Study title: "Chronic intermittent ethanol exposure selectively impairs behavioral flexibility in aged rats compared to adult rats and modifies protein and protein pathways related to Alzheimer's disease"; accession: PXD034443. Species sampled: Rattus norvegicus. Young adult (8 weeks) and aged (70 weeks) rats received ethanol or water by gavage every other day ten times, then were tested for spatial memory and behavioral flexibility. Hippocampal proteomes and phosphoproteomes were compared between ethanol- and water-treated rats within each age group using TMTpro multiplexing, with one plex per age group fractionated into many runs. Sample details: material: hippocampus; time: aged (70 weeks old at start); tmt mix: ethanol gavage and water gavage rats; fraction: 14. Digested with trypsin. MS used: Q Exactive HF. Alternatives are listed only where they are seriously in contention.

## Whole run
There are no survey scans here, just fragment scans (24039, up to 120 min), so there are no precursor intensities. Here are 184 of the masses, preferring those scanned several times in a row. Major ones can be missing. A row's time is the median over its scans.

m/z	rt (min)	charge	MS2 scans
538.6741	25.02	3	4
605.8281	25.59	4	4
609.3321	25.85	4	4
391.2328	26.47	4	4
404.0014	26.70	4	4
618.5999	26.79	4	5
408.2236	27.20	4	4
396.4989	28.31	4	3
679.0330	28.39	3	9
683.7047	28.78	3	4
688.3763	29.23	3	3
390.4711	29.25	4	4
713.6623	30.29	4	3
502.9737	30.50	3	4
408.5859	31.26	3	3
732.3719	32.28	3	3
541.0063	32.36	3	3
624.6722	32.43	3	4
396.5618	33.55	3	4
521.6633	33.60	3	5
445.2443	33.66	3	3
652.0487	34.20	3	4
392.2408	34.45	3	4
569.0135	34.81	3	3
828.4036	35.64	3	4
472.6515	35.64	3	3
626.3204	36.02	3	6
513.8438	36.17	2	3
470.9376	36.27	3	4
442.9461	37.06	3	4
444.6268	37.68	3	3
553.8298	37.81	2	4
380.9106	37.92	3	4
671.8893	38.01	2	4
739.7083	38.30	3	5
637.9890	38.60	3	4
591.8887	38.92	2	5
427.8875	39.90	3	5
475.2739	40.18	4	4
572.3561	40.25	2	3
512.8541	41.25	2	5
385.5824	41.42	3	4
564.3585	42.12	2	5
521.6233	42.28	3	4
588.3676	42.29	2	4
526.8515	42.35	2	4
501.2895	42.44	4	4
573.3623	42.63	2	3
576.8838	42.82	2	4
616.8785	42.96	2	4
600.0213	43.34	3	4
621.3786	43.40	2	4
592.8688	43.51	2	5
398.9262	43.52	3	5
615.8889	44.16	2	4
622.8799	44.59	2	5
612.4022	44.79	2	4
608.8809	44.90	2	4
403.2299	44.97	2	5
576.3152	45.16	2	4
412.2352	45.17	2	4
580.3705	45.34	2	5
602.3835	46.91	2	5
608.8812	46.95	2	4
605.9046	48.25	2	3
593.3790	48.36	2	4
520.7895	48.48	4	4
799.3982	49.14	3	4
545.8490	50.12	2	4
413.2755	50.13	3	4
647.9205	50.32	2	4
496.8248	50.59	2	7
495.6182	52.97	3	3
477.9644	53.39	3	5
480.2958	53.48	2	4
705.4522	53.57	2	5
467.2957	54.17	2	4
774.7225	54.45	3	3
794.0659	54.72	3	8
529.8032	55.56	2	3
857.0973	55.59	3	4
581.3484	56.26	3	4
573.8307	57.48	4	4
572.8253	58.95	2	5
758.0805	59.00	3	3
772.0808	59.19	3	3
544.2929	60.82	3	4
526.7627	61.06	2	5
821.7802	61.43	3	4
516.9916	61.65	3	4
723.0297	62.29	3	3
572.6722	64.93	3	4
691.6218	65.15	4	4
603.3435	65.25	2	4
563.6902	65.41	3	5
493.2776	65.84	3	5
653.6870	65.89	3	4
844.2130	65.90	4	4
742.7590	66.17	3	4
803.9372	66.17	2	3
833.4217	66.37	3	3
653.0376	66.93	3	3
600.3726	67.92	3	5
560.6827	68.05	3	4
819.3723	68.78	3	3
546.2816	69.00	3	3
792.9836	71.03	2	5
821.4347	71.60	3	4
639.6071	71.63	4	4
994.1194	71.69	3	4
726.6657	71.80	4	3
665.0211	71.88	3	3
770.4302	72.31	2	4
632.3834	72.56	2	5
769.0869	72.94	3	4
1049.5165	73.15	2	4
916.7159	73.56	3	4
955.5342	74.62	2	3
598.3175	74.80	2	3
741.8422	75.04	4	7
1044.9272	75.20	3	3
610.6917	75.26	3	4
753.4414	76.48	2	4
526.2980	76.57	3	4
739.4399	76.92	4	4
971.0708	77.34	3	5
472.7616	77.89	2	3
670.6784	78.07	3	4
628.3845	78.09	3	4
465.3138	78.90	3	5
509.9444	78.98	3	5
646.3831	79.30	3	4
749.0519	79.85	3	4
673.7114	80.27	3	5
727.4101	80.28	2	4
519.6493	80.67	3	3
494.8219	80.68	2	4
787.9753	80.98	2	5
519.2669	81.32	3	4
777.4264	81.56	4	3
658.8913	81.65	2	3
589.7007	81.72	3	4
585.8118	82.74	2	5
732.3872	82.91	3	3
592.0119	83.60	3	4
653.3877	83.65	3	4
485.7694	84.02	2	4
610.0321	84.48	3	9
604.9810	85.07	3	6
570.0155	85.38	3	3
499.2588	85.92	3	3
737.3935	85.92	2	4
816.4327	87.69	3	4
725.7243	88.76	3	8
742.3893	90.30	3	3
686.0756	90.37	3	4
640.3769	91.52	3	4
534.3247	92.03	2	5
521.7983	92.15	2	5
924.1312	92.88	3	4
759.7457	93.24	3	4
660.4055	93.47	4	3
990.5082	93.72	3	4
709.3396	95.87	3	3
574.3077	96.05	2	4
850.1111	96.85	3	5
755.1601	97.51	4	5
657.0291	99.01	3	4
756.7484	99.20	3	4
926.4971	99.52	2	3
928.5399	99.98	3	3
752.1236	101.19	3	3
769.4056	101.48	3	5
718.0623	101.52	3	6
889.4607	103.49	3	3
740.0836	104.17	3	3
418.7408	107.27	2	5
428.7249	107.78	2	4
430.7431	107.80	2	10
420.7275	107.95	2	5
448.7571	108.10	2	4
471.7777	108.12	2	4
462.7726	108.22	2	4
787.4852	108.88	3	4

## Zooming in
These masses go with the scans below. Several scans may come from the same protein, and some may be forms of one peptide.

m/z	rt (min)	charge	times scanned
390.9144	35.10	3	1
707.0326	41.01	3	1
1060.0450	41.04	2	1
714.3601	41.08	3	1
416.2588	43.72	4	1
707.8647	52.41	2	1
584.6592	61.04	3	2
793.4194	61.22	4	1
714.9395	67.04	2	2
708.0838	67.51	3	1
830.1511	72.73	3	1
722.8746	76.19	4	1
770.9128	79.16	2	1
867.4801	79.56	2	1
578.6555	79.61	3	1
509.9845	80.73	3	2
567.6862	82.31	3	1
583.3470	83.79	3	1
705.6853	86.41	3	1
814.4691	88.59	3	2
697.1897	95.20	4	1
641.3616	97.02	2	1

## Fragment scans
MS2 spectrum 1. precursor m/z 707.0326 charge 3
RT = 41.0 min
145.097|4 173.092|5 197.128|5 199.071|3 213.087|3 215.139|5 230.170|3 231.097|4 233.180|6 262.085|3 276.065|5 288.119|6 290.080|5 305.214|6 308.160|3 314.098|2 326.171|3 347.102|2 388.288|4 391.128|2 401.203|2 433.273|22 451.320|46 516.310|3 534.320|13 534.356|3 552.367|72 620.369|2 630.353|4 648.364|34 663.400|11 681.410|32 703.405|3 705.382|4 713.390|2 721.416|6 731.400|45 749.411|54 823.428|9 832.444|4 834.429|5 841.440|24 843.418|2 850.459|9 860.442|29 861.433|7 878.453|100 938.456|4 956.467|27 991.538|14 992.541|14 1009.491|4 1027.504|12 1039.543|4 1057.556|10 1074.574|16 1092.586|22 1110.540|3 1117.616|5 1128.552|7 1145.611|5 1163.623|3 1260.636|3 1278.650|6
Peak identities:
ion	m/z
y1	451.320
y2	552.367
y3	681.410
y4	841.440
y5	956.467
y6	1027.504
y7	1128.552
b1	433.273
b2	534.320
b3	648.364
b4	749.411
b5	878.453
b6	991.538
b7	1092.586
b8	1163.623
b9	1278.650
y2-H2O	534.356
y3-H2O	663.400
y4-H2O	823.428
y5-H2O	938.456
y6-H2O	1009.491
y7-H2O	1110.540
b2-H2O	516.310
b3-H2O	630.353
b4-H2O	731.400
b5-H2O	860.442
b5-NH3	861.433
b7-H2O	1074.574
b8-H2O	1145.611
b9-H2O	1260.636
a3	620.369
a4	721.416
a5	850.459
internal TA-CO	145.097
internal TA	173.092
internal LT-H2O	197.128
internal TE-H2O	213.087
internal LT	215.139
internal TE	231.097
internal C[Carbamidomethyl]E-CO	262.085
internal DC[Carbamidomethyl]	276.065
internal TAD	288.119
internal C[Carbamidomethyl]E	290.080
internal ADC[Carbamidomethyl]	347.102
internal C[Carbamidomethyl]ET	391.128
internal LTAD	401.203
cleaved tag	305.214
b6 iso1	992.541
Candidates, best first: {"[TMTpro]-QTNTELTADC[Carbamidomethyl]ETK[TMTpro]": 0.99}
Source protein: T-kininogen 2 (P08932)

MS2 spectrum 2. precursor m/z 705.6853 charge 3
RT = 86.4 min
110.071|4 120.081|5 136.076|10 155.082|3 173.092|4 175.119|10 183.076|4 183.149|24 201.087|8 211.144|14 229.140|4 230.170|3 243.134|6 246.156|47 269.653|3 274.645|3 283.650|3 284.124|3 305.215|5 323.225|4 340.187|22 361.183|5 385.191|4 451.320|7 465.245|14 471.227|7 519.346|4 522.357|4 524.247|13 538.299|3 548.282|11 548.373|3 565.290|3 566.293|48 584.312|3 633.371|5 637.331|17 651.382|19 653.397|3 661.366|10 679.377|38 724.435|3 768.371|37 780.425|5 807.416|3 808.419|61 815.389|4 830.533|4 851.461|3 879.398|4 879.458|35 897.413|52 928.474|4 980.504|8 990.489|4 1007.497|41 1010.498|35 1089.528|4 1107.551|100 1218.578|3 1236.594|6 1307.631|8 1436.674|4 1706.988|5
Peak identities:
ion	m/z
y1	175.119
y2	246.156
y3	361.183
y4	524.247
y5	637.331
y6	768.371
y7	897.413
y8	1010.498
y9	1107.551
y10	1236.594
y11	1307.631
y12	1436.674
b1	465.245
b2	566.293
b3	679.377
b4	808.419
b5	879.458
y7-H2O	879.398
y10-H2O	1218.578
b2-H2O	548.282
b3-H2O	661.366
b6-H2O	990.489
a2	538.299
a3	651.382
a4	780.425
a5	851.461
internal EA-CO	173.092
internal EA-H2O	183.076
internal PL-CO	183.149
internal EA	201.087
internal PL	211.144
internal IE	243.134
internal EPL	340.187
internal PLEM	471.227
internal PLEMI	584.312
imm Y	136.076
cleaved tag	305.215
Candidates, best first: {"[TMTpro]-C[Carbamidomethyl]TIEAEPLEMIYDAR": 0.99}
Source protein: Vacuolar protein sorting 13 homolog A (Vps13a, A0A8I6A4A2)

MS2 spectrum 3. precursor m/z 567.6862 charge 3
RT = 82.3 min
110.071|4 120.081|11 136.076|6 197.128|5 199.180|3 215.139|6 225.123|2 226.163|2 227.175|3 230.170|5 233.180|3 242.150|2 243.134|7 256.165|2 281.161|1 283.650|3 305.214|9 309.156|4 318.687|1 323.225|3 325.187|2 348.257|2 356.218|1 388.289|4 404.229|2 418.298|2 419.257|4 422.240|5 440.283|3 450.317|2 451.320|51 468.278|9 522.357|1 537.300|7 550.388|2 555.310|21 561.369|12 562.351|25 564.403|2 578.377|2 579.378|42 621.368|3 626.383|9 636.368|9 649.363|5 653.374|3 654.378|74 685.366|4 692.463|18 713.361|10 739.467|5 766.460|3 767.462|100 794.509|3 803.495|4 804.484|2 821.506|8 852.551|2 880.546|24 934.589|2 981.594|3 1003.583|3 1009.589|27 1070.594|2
Peak identities:
ion	m/z
y1	451.320
y1++	226.163
y2	579.378
y3	692.463
y4	821.506
y5	934.589
b1	468.278
b2	555.310
b3	654.378
b4	767.462
b5	880.546
b6	1009.589
y2-H2O	561.369
y2-NH3	562.351
y4-H2O	803.495
y4-NH3	804.484
b2-H2O	537.300
b3-H2O	636.368
a1	440.283
a3	626.383
a4	739.467
a5	852.551
a6	981.594
internal LL-CO	199.180
internal LE-CO	215.139
internal LE-H2O	225.123
internal LL	227.175
internal IQ	242.150
internal LE	243.134
internal LLE	356.218
imm Y	136.076
cleaved tag	305.214
Candidates, best first: {"[TMTpro]-YSVLLEIQK[TMTpro]": 0.99}
Source protein: Phosphoserine aminotransferase (Psat1, A0A0G2KAC0)

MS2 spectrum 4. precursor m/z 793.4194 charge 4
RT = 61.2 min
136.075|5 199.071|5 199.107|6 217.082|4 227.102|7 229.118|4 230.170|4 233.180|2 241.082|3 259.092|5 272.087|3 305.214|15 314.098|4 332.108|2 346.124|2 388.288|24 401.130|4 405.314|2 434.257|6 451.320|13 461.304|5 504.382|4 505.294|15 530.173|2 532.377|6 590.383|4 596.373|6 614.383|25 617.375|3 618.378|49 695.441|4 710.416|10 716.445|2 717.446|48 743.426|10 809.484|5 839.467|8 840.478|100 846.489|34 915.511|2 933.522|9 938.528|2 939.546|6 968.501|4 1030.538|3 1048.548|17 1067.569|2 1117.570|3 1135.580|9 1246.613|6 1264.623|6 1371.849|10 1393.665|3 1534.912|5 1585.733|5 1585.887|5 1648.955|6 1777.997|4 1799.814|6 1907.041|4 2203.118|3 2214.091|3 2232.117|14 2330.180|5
Peak identities:
ion	m/z
y1	451.320
y2	614.383
y3	743.426
y4	840.478
y5	939.546
y6	1371.849
y7	1534.912
y8	1648.955
y9	1777.997
y10	1907.041
b1	434.257
b2	505.294
b3	618.378
b4	717.446
b5	846.489
b6	933.522
b7	1048.548
b8	1135.580
b9	1264.623
b10	1393.665
b13	1799.814
b14	2232.117
y2-H2O	596.373
b6-H2O	915.511
b7-H2O	1030.538
b8-H2O	1117.570
b9-H2O	1246.613
b14-H2O	2214.091
a3	590.383
internal ES-H2O	199.071
internal PE-CO	199.107
internal ES	217.082
internal PE	227.102
internal VE	229.118
internal EE-H2O	241.082
internal EE	259.092
internal ESD-H2O	314.098
internal ESD	332.108
internal SEE	346.124
internal K[TMTpro]V-CO	504.382
internal K[TMTpro]V	532.377
internal YK[TMTpro]V	695.441
internal NYK[TMTpro]	710.416
internal NYK[TMTpro]V	809.484
imm Y	136.075
cleaved tag	305.214
Candidates, best first: {"[TMTpro]-EAIVESDSEEENYK[TMTpro]VPEYK[TMTpro]": 0.99}
Source protein: Vacuolar protein sorting 13 homolog A (Vps13a, A0A8I6A4A2)

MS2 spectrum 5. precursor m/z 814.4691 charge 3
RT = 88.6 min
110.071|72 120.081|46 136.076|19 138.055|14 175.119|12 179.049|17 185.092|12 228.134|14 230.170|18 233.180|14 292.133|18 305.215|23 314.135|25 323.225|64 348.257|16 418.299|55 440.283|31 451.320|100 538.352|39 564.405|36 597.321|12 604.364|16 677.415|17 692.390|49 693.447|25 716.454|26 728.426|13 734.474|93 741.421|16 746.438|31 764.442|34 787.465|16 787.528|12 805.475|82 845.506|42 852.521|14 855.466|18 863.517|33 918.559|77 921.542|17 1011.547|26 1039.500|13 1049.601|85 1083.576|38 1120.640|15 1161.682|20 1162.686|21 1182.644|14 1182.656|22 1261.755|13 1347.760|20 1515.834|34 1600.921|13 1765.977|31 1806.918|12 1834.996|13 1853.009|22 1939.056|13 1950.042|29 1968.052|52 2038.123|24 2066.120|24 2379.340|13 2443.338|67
Peak identities:
ion	m/z
y1	451.320
y2	564.405
y3	693.447
y6	1011.547
b1	418.299
b4	677.415
b5	764.442
b6	863.517
b9	1161.682
y15-NH3	1834.996
b5-H2O	746.438
b6-H2O	845.506
cleaved tag	305.215
b9 iso1	1162.686
Candidates, best first: {"[TMTpro]-LTASSVGQIVGLC[Carbamidomethyl]SAEIK[TMTpro]": 0.99}
Source protein: Coiled-coil domain-containing protein 93 (Ccdc93, Q5BJT7)

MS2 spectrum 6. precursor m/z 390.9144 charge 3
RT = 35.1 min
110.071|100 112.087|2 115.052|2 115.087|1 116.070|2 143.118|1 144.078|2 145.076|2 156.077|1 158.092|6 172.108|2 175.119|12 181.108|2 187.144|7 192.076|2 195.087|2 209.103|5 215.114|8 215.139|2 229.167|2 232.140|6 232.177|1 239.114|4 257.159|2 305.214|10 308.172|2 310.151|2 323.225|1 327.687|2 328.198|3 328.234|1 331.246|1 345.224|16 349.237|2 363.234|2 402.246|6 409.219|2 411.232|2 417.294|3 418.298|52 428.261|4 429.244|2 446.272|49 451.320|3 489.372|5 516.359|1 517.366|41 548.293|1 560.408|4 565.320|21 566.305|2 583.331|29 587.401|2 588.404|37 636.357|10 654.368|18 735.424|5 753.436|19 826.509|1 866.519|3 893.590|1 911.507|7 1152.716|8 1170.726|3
Peak identities:
ion	m/z
y1	175.119
y2	232.140
y3	345.224
y4	446.272
y5	583.331
y6	654.368
y6++	327.687
y7	753.436
b1	418.298
b2	517.366
b3	588.404
b4++	363.234
b5	826.509
y1-NH3	158.092
y2-NH3	215.114
y3-NH3	328.198
y4-H2O	428.261
y4-NH3	429.244
y5-H2O	565.320
y5-NH3	566.305
y6-H2O	636.357
y7-H2O	735.424
a2	489.372
a3	560.408
precursor	1170.726
internal AH-CO	181.108
internal TL-CO	187.144
internal AH	209.103
internal TL	215.139
internal HT	239.114
internal VAH	308.172
internal AHT	310.151
internal VAHT	409.219
imm H	110.071
imm R-NH3	112.087
cleaved tag	305.214
Candidates, best first: {"[TMTpro]-LVAHTLGR": 0.99}
Source protein: Phosphatidylserine lipase ABHD16A (Abhd16a, Q6MG55)

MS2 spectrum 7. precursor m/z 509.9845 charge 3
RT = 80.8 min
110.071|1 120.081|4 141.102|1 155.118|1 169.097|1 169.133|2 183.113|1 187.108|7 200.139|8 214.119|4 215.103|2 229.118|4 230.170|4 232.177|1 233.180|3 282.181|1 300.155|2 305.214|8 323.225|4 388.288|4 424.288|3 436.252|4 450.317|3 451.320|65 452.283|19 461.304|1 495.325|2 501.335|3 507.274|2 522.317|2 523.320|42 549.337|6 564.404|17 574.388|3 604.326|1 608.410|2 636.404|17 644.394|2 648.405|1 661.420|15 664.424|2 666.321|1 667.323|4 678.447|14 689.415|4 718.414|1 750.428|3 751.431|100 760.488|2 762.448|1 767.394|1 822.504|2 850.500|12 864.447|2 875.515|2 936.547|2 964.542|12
Peak identities:
ion	m/z
y1	451.320
y2	564.404
y3	678.447
b1	452.283
b2	523.320
b3	636.404
b4	751.431
b5	850.500
b6	964.542
y3-NH3	661.420
y4-NH3	760.488
y5-NH3	875.515
a1	424.288
a2	495.325
a3	608.410
a5	822.504
a6	936.547
internal DV-CO	187.108
internal VN	214.119
internal DV	215.103
internal LD	229.118
internal ALD	300.155
imm F	120.081
cleaved tag	305.214
Candidates, best first: {"[TMTpro]-FALDVNIK[TMTpro]": 0.99}
Source protein: Vacuolar protein sorting 13 homolog A (Vps13a, A0A8I6A4A2)

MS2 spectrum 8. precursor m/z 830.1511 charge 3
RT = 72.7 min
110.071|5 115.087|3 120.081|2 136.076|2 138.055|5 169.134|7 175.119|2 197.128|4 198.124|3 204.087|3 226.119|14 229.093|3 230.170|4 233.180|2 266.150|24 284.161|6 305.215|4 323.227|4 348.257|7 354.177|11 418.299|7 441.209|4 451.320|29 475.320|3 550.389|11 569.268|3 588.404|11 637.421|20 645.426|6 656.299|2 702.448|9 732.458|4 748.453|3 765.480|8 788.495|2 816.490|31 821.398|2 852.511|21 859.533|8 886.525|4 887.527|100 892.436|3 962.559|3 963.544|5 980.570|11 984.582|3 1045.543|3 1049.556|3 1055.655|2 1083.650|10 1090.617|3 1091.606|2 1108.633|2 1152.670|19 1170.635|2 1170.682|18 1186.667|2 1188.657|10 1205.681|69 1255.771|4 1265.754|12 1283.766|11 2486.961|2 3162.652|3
Peak identities:
ion	m/z
y1	451.320
y2	550.389
y3	637.421
y4	765.480
y5	852.511
y6	980.570
y7	1108.633
y8	1205.681
b1	418.299
b2	475.320
b3	588.404
b4	645.426
b5	702.448
b6	816.490
b7	887.527
b8	984.582
b9	1083.650
b10	1170.682
b11	1283.766
y4-NH3	748.453
y6-H2O	962.559
y6-NH3	963.544
y7-H2O	1090.617
y7-NH3	1091.606
y8-NH3	1188.657
b10-H2O	1152.670
b11-H2O	1265.754
a6	788.495
a7	859.533
a9	1055.655
a11	1255.771
internal PV-CO	169.134
internal PV	197.128
internal PQ-CO	198.124
internal PQ	226.119
internal GGN	229.093
internal PVS-H2O	266.150
internal PVS	284.161
internal PQQ	354.177
internal PQQS	441.209
internal PQQSQ	569.268
internal PQQSQS	656.299
cleaved tag	305.215
Candidates, best first: {"[TMTpro]-LGLGGNAPVSIPQQSQSVK[TMTpro]": 0.99}
Source protein: Activity-dependent neuroprotector homeobox protein (Adnp, Q9JKL8)

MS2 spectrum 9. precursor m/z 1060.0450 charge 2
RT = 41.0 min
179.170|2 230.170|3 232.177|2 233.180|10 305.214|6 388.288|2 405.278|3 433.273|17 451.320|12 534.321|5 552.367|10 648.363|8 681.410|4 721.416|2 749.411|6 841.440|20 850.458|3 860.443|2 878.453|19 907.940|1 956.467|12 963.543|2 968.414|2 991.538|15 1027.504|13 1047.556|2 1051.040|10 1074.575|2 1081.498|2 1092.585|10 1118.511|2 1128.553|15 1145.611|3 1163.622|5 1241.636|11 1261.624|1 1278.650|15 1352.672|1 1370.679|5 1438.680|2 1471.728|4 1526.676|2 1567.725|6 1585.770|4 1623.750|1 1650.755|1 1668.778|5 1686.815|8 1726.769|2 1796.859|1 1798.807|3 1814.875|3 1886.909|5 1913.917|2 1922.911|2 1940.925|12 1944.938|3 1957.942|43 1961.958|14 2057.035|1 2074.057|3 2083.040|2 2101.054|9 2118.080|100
Same neutral mass as scan 1, at another charge and at about the same time. Shared peaks include that scan's b9, y1, y2, y3, y4, y5, y6 and y7.
Peak identities:
ion	m/z
y1	451.320
y2	552.367
y3	681.410
y4	841.440
y5	956.467
y6	1027.504
y7	1128.553
y8	1241.636
y9	1370.679
y10	1471.728
y11	1585.770
y12	1686.815
b1	433.273
b2	534.321
b3	648.363
b4	749.411
b5	878.453
b6	991.538
b7	1092.585
b8	1163.622
b9	1278.650
b10	1438.680
b11	1567.725
b12	1668.778
y9-H2O	1352.672
b5-H2O	860.443
b7-H2O	1074.575
b8-H2O	1145.611
b9-NH3	1261.624
b12-H2O	1650.755
a1	405.278
a4	721.416
a5	850.458
a6	963.543
precursor-H2O++	1051.040
cleaved tag	305.214
Candidates, best first: {"[TMTpro]-QTNTELTADC[Carbamidomethyl]ETK[TMTpro]": 0.99}
Source protein: T-kininogen 2 (P08932)

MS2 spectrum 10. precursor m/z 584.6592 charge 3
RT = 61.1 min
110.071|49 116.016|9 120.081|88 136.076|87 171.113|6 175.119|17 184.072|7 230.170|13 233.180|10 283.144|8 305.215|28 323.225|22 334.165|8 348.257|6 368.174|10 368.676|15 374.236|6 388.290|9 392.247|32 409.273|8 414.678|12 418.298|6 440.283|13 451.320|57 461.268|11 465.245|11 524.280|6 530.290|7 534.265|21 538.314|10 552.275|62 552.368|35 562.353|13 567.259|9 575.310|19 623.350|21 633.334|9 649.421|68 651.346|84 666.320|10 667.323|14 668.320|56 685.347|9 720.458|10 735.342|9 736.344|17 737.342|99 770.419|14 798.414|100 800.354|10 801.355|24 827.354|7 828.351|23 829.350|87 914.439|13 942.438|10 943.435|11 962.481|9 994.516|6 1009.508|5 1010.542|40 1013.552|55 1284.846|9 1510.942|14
Peak identities:
ion	m/z
y1	451.320
y2	552.368
y3	649.421
y4	720.458
b1	465.245
b2	552.275
b3	651.346
b4	798.414
b2-H2O	534.265
b3-H2O	633.334
a2	524.280
a3	623.350
a4	770.419
imm F	120.081
imm Y	136.076
cleaved tag	305.215
Candidates, best first: {"[TMTpro]-C[Carbamidomethyl]SVFYAAPTK[TMTpro]": 0.99}
Source protein: Complement C4 (C4, P08649)

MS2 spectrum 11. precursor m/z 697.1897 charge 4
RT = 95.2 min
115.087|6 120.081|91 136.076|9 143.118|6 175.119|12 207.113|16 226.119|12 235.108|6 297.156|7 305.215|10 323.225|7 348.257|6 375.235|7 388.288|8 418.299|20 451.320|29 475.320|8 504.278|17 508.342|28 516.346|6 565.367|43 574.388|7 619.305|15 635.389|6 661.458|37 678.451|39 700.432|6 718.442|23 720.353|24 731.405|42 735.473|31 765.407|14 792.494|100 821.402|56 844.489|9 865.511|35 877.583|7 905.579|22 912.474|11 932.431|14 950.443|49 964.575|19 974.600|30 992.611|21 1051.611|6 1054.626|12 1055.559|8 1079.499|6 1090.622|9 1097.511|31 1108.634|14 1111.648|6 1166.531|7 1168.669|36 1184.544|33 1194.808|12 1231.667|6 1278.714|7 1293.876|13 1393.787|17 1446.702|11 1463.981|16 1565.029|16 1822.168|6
Peak identities:
ion	m/z
y1	451.320
y3	661.458
y5	1194.808
y6	1293.876
y8	1463.981
y9	1565.029
y12	1822.168
b2	475.320
b3	574.388
b5	718.442
b6	865.511
b7	964.575
b8	1051.611
b9	1108.634
b5-H2O	700.432
b9-H2O	1090.622
b16-NH3++	1054.626
imm F	120.081
cleaved tag	305.215
Candidates, best first: {"[TMTpro]-GLVSGFVSGITGIVTK[TMTpro]PIK[TMTpro]": 0.95}
Source protein: Vacuolar protein sorting 13 homolog A (Vps13a, A0A8I6A4A2)

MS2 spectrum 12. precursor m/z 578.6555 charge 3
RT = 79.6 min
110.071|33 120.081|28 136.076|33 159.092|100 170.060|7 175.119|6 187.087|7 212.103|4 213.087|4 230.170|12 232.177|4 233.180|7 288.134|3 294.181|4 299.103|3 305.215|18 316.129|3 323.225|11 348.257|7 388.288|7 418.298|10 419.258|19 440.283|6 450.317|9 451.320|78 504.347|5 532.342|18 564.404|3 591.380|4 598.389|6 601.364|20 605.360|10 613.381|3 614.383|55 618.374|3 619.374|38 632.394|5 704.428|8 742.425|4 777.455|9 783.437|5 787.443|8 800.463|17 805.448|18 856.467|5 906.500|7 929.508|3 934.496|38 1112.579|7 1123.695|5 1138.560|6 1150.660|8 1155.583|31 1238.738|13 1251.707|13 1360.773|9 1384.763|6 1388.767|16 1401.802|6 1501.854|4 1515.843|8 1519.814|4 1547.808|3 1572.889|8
Peak identities:
ion	m/z
y1	451.320
y2	614.383
y3	800.463
y4	929.508
b1	419.258
b2	532.342
b3	619.374
b4	805.448
b5	934.496
y3-NH3	783.437
b3-H2O	601.364
b4-H2O	787.443
a2	504.347
a3	591.380
a4	777.455
a5	906.500
internal WE-CO	288.134
internal WE	316.129
imm Y	136.076
imm W	159.092
cleaved tag	305.215
Candidates, best first: {"[TMTpro]-NLSWEWYK[TMTpro]": 0.99}
Source protein: Vacuolar protein sorting 13 homolog A (Vps13a, A0A8I6A4A2)

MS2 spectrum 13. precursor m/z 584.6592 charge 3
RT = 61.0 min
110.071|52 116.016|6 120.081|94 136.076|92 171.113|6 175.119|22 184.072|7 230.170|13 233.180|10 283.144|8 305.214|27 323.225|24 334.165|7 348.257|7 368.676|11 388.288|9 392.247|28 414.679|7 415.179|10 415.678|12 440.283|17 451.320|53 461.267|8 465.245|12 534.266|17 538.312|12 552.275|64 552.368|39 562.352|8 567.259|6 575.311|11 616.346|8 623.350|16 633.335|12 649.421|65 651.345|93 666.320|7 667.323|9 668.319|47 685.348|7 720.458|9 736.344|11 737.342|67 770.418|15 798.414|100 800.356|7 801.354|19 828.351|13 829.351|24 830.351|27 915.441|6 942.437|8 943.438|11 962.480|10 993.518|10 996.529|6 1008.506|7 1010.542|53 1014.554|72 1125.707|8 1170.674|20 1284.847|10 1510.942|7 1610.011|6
Same precursor as scan 10 and at about the same time. Recurring here: scan 10's b1, b2, b3, b4, y1, y2, y3 and y4.
Peak identities:
ion	m/z
y1	451.320
y2	552.368
y3	649.421
y4	720.458
b1	465.245
b2	552.275
b3	651.345
b4	798.414
b2-H2O	534.266
b3-H2O	633.335
a3	623.350
a4	770.418
imm F	120.081
imm Y	136.076
cleaved tag	305.214
Candidates, best first: {"[TMTpro]-C[Carbamidomethyl]SVFYAAPTK[TMTpro]": 0.99}
Source protein: Complement C4 (C4, P08649)

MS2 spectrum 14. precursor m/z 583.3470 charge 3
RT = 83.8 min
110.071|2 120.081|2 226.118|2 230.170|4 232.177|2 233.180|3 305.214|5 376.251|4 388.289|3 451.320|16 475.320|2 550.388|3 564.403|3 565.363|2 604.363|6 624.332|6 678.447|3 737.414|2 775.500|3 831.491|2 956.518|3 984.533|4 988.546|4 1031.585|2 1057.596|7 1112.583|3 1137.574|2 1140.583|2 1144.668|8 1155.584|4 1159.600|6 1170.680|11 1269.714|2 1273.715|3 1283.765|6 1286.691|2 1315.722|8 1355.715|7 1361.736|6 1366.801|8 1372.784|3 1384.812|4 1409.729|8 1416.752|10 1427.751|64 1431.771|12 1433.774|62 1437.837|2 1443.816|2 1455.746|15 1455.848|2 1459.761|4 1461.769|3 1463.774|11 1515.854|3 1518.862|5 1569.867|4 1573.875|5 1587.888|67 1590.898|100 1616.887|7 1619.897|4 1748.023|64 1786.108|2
Peak identities: none
Candidates, best first: unknown

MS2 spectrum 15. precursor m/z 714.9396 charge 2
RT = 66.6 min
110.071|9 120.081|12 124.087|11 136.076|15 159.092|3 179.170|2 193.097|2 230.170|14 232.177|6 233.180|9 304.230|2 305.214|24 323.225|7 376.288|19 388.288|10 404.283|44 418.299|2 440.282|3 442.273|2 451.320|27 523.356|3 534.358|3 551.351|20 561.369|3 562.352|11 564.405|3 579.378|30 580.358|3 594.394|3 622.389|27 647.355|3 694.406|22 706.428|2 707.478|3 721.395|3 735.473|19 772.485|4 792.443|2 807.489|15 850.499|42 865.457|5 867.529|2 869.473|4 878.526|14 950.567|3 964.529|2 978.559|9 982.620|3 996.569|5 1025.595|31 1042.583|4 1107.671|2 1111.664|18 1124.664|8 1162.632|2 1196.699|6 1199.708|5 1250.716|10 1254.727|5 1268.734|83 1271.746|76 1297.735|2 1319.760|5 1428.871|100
Peak identities:
ion	m/z
y1	451.320
y2	579.378
y3	694.406
y4	807.489
y5	878.526
y6	1025.595
b1	404.283
b2	551.351
b3	622.389
b4	735.473
b5	850.499
b6	978.559
y2-H2O	561.369
y2-NH3	562.352
a1	376.288
a2	523.356
a3	594.394
a4	707.478
a6	950.567
precursor-NH3++	706.428
precursor	1428.871
imm F	120.081
cleaved tag	305.214
Candidates, best first: {"[TMTpro]-VFALDQK[TMTpro]": 0.99}
Source protein: Complement C4 (C4, P08649)

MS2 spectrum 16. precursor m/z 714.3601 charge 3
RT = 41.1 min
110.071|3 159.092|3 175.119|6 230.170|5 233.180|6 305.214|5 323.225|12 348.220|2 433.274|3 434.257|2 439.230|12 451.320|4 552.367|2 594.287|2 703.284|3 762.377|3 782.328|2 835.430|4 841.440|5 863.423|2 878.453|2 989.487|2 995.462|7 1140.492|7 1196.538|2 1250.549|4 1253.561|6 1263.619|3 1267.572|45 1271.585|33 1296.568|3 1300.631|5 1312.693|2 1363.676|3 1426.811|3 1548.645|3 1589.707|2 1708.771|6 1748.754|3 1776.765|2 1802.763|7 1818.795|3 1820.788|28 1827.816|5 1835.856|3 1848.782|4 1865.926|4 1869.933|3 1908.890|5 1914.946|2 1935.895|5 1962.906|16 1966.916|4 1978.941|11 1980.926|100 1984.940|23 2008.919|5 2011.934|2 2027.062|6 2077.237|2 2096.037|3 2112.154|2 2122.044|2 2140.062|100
Peak identities:
ion	m/z
y1	451.320
y2	552.367
y4	841.440
y8	1263.619
b1	433.274
b5	878.453
b9	1300.631
b11	1589.707
cleaved tag	305.214
Candidates, best first: {"[TMTpro]-QTNTELTADC[Carbamidomethyl]ETK[TMTpro] + a sodium ion in place of a proton (+21.982 Da) (site open)": 0.40, "none of these": 0.60}
Source protein: T-kininogen 2 (P08932), if the peptide is right

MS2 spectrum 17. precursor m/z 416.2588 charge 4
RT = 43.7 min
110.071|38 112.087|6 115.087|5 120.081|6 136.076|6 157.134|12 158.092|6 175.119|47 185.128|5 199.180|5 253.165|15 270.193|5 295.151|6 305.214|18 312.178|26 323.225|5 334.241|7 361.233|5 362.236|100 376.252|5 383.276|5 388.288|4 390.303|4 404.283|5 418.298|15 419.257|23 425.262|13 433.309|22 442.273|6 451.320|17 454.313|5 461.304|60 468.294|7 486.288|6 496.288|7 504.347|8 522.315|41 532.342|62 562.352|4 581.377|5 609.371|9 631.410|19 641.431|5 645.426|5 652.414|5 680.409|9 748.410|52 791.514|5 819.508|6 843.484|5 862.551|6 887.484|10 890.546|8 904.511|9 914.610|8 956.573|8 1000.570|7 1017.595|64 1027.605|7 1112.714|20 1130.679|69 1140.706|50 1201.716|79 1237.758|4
Peak identities:
ion	m/z
y1	175.119
y2	312.178
y3	425.262
y4	522.315
y6	748.410
y7	904.511
y8	1017.595
y9	1130.679
y10	1201.716
b1	362.236
b2	461.304
b3	532.342
b4	645.426
b6	914.610
b8	1140.706
b9	1237.758
y1-NH3	158.092
y2-NH3	295.151
y7-NH3	887.484
y8-NH3	1000.570
a1	334.241
a2	433.309
a3	504.347
a8	1112.714
internal AL-CO	157.134
internal AL	185.128
internal LR	270.193
internal LLR	383.276
internal ALLR	454.313
internal LRPE	496.288
imm H	110.071
imm R-NH3	112.087
cleaved tag	305.214
Candidates, best first: {"[TMTpro]-GVALLRPEPLHR": 0.99}
Source protein: Phosphatidylserine lipase ABHD16A (Abhd16a, Q6MG55)

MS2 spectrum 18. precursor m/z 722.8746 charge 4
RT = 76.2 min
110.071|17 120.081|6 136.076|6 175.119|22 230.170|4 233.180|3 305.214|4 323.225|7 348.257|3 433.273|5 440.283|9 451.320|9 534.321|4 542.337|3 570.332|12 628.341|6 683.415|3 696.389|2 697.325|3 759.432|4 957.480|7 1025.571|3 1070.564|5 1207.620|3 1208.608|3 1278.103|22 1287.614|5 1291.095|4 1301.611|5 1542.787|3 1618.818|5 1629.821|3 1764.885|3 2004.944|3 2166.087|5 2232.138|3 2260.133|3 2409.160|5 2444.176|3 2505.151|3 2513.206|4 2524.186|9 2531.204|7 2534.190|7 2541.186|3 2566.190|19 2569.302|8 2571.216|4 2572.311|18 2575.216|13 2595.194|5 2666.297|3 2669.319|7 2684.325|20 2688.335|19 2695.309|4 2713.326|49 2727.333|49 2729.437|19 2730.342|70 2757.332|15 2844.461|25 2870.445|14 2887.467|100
Peak identities:
ion	m/z
y1	175.119
y6	697.325
y8	957.480
y9	1070.564
y10	1207.620
b1	433.273
b2	570.332
b3	683.415
b6	1025.571
a2	542.337
imm H	110.071
imm F	120.081
imm Y	136.076
cleaved tag	305.214
Candidates, best first: {"[TMTpro]-QHILNDMNPSNLHLFISAYNSR": 0.90}
Source protein: Protein NDRG1 (Ndrg1, Q6JE36)

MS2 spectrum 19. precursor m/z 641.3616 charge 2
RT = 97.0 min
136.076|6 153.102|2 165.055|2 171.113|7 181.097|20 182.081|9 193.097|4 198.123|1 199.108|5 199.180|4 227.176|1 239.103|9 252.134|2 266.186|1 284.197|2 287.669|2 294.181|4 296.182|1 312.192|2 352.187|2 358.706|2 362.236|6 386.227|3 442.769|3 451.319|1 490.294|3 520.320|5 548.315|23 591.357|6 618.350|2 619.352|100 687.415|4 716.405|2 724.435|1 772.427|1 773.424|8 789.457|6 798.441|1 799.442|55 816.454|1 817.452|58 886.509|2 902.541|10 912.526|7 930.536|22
Peak identities:
ion	m/z
y1	182.081
y2	239.103
y3	352.187
b1	362.236
b2	548.315
b3	619.352
b4	716.405
b5	817.452
b6	930.536
b5-H2O	799.442
b6-H2O	912.526
a2	520.320
a3	591.357
a5	789.457
a6	902.541
internal IG	171.113
internal PT-H2O	181.097
internal PT	199.108
internal LI-CO	199.180
internal LI	227.176
internal LIG	284.197
internal PTL-H2O	294.181
internal PTL	312.192
imm Y	136.076
Candidates, best first: {"[TMTpro]-GWAPTLIGY": 0.99}
Source protein: Solute carrier family 25 member 3 (Slc25a3, P16036)

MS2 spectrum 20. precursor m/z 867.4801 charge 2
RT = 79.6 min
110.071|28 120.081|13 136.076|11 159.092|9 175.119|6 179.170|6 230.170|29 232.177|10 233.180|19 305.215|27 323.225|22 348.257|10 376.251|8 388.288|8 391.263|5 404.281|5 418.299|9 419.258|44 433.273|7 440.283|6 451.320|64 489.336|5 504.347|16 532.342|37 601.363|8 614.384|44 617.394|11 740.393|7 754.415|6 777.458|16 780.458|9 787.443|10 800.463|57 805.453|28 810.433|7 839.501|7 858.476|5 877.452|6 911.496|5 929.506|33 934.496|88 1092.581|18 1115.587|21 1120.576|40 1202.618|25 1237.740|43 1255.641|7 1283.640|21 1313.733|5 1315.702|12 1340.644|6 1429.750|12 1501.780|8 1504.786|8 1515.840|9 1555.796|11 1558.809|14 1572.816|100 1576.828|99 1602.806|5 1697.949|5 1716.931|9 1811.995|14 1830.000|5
Same neutral mass as scan 12, at another charge and at about the same time. Recurring here: that scan's b1, b2, b4, b5, y1, y2, y3 and y4.
Peak identities:
ion	m/z
y1	451.320
y2	614.384
y3	800.463
y4	929.506
y5	1115.587
y6	1202.618
y7	1315.702
b1	419.258
b2	532.342
b4	805.453
b5	934.496
b6	1120.576
b7	1283.640
y4-H2O	911.496
b3-H2O	601.363
b4-H2O	787.443
a1	391.263
a2	504.347
a4	777.458
a6	1092.581
a7	1255.641
precursor-H2O++	858.476
imm Y	136.076
imm W	159.092
cleaved tag	305.215
Candidates, best first: {"[TMTpro]-NLSWEWYK[TMTpro]": 0.99}
Source protein: Vacuolar protein sorting 13 homolog A (Vps13a, A0A8I6A4A2)

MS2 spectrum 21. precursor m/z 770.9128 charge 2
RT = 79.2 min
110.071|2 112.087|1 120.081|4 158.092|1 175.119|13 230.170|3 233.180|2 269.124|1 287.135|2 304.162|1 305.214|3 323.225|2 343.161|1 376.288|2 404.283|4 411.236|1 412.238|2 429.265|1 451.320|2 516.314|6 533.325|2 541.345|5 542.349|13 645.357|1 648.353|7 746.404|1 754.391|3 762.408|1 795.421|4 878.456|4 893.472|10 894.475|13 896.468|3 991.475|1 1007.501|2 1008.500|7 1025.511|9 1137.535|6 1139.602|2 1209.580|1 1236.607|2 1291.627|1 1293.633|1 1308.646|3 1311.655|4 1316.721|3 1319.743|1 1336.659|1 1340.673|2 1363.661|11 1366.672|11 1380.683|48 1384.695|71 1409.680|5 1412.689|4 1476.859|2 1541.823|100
Peak identities:
ion	m/z
y1	175.119
y2	304.162
y4	516.314
y5	645.357
y6	746.404
y7	893.472
y8	1008.500
y9	1137.535
b1	404.283
b2	533.325
b3	648.353
b4	795.421
b5	896.468
b6	1025.511
y1-NH3	158.092
y2-NH3	287.135
y8-NH3	991.475
b5-H2O	878.456
b6-H2O	1007.501
a1	376.288
imm R-NH3	112.087
imm F	120.081
cleaved tag	305.214
Candidates, best first: {"[TMTpro]-VEDFTELVER": 0.99}
Source protein: Glycine cleavage system P protein (Gldc, A0A8I6AWV3)

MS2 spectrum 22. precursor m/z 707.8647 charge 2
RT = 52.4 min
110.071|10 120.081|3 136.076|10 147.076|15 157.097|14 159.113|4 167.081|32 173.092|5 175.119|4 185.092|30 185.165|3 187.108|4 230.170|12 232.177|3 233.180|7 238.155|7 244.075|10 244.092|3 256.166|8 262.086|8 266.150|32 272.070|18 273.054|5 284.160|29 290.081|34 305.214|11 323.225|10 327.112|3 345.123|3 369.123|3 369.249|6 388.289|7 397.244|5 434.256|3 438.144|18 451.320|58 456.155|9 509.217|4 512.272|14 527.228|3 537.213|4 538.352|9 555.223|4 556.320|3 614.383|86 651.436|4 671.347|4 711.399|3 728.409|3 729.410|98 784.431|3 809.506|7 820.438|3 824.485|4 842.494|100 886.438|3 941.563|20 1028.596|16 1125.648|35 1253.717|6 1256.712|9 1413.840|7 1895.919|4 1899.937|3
Peak identities:
ion	m/z
y1	451.320
y2	614.383
y3	729.410
y4	842.494
y5	941.563
y6	1028.596
y7	1125.648
b2	290.081
y3-H2O	711.399
y4-H2O	824.485
b2-H2O	272.070
b3-H2O	369.123
b4-H2O	456.155
b5-H2O	555.223
a2	262.086
internal PS-CO	157.097
internal SV-CO	159.113
internal PS-H2O	167.081
internal PS	185.092
internal SV	187.108
internal PSV-H2O	266.150
internal PSV	284.160
internal C[Carbamidomethyl]PS-H2O	327.112
internal C[Carbamidomethyl]PS	345.123
internal PSVL	397.244
internal PSVLD	512.272
imm Y	136.076
cleaved tag	305.214
Candidates, best first: {"EC[Carbamidomethyl]PSVLDYK[TMTpro]": 0.99}
Source protein: Phosphoserine aminotransferase (Psat1, A0A0G2KAC0)

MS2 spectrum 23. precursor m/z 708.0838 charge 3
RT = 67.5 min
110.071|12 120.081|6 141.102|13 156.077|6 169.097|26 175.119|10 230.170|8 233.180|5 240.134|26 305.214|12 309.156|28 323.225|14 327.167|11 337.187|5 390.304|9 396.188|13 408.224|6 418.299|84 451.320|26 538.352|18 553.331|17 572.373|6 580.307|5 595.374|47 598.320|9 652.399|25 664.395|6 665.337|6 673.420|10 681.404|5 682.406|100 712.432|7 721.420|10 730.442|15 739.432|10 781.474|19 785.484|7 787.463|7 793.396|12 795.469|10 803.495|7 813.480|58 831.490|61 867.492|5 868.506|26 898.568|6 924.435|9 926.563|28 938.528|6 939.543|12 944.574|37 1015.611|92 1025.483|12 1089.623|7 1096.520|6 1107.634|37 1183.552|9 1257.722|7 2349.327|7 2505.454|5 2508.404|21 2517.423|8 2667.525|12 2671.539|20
Peak identities:
ion	m/z
y1	451.320
y2	538.352
y3	595.374
y4	682.406
y5	781.474
y6	868.506
y7	939.543
y9	1107.634
b1	418.299
b3	572.373
b4	673.420
b5	730.442
b6	831.490
b7	944.574
b8	1015.611
y4-H2O	664.395
y9-H2O	1089.623
b5-H2O	712.432
b6-H2O	813.480
b7-H2O	926.563
a1	390.304
a6	803.495
internal AP-CO	141.102
internal AP	169.097
internal APA	240.134
internal PAAS	327.167
cleaved tag	305.214
Candidates, best first: {"[TMTpro]-IPGTGTLAPAASVSGSK[TMTpro]": 0.99}
Source protein: Reticulon-2 (Rtn2, Q6WN19)

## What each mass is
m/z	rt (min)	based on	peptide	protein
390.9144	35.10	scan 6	[TMTpro]-LVAHTLGR	Abhd16a
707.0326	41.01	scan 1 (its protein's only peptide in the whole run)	[TMTpro]-QTNTELTADC[Carbamidomethyl]ETK[TMTpro]	T-kininogen 2 (P08932) (rests on one peptide)
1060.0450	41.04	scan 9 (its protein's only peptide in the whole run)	[TMTpro]-QTNTELTADC[Carbamidomethyl]ETK[TMTpro]	T-kininogen 2 (P08932) (rests on one peptide)
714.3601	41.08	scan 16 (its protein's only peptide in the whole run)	[TMTpro]-QTNTELTADC[Carbamidomethyl]ETK[TMTpro], carrying a sodium ion in place of a proton (+21.982 Da) at an undetermined site (only a guess)	T-kininogen 2 (P08932), if the peptide is right (rests on one peptide)
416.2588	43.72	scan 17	[TMTpro]-GVALLRPEPLHR	Abhd16a
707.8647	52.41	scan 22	EC[Carbamidomethyl]PSVLDYK[TMTpro]	Psat1
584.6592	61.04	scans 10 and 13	[TMTpro]-C[Carbamidomethyl]SVFYAAPTK[TMTpro]	C4
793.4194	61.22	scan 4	[TMTpro]-EAIVESDSEEENYK[TMTpro]VPEYK[TMTpro]	Vps13a
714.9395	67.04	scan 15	[TMTpro]-VFALDQK[TMTpro]	C4
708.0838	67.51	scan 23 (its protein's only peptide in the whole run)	[TMTpro]-IPGTGTLAPAASVSGSK[TMTpro]	Rtn2 (rests on one peptide)
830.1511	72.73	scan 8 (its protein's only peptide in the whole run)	[TMTpro]-LGLGGNAPVSIPQQSQSVK[TMTpro]	Adnp (rests on one peptide)
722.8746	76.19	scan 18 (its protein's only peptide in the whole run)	[TMTpro]-QHILNDMNPSNLHLFISAYNSR	Ndrg1 (rests on one peptide)
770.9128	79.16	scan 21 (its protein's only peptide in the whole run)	[TMTpro]-VEDFTELVER	Gldc (rests on one peptide)
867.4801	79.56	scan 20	[TMTpro]-NLSWEWYK[TMTpro]	Vps13a
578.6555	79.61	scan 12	[TMTpro]-NLSWEWYK[TMTpro]	Vps13a
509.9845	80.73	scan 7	[TMTpro]-FALDVNIK[TMTpro]	Vps13a
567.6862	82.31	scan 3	[TMTpro]-YSVLLEIQK[TMTpro]	Psat1
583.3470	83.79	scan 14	no label	-
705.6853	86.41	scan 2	[TMTpro]-C[Carbamidomethyl]TIEAEPLEMIYDAR	Vps13a
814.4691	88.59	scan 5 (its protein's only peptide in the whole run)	[TMTpro]-LTASSVGQIVGLC[Carbamidomethyl]SAEIK[TMTpro]	Ccdc93 (rests on one peptide)
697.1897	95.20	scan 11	[TMTpro]-GLVSGFVSGITGIVTK[TMTpro]PIK[TMTpro]	Vps13a
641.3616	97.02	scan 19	[TMTpro]-GWAPTLIGY	Slc25a3

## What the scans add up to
- Scans 2, 4, 7, 11, 12 and 20: 5 peptides of Vacuolar protein sorting 13 homolog A (Vps13a, A0A8I6A4A2). These scans cover residues 580-594, 1203-1210, 1294-1301, 1805-1823 and 2959-2977 of its 3167 residues.
- Scans 3 and 22: 2 peptides of Phosphoserine aminotransferase (Psat1, A0A0G2KAC0). These scans cover residues 19-27 and 223-231 of its 370 residues.
- Scans 6 and 17: 2 peptides of Phosphatidylserine lipase ABHD16A (Abhd16a, Q6MG55). These scans cover residues 179-190 and 211-218 of its 558 residues.
- Scans 10, 13 and 15: 2 peptides of Complement C4 (C4, P08649). These scans cover residues 158-164 and 1559-1568 of its 1737 residues.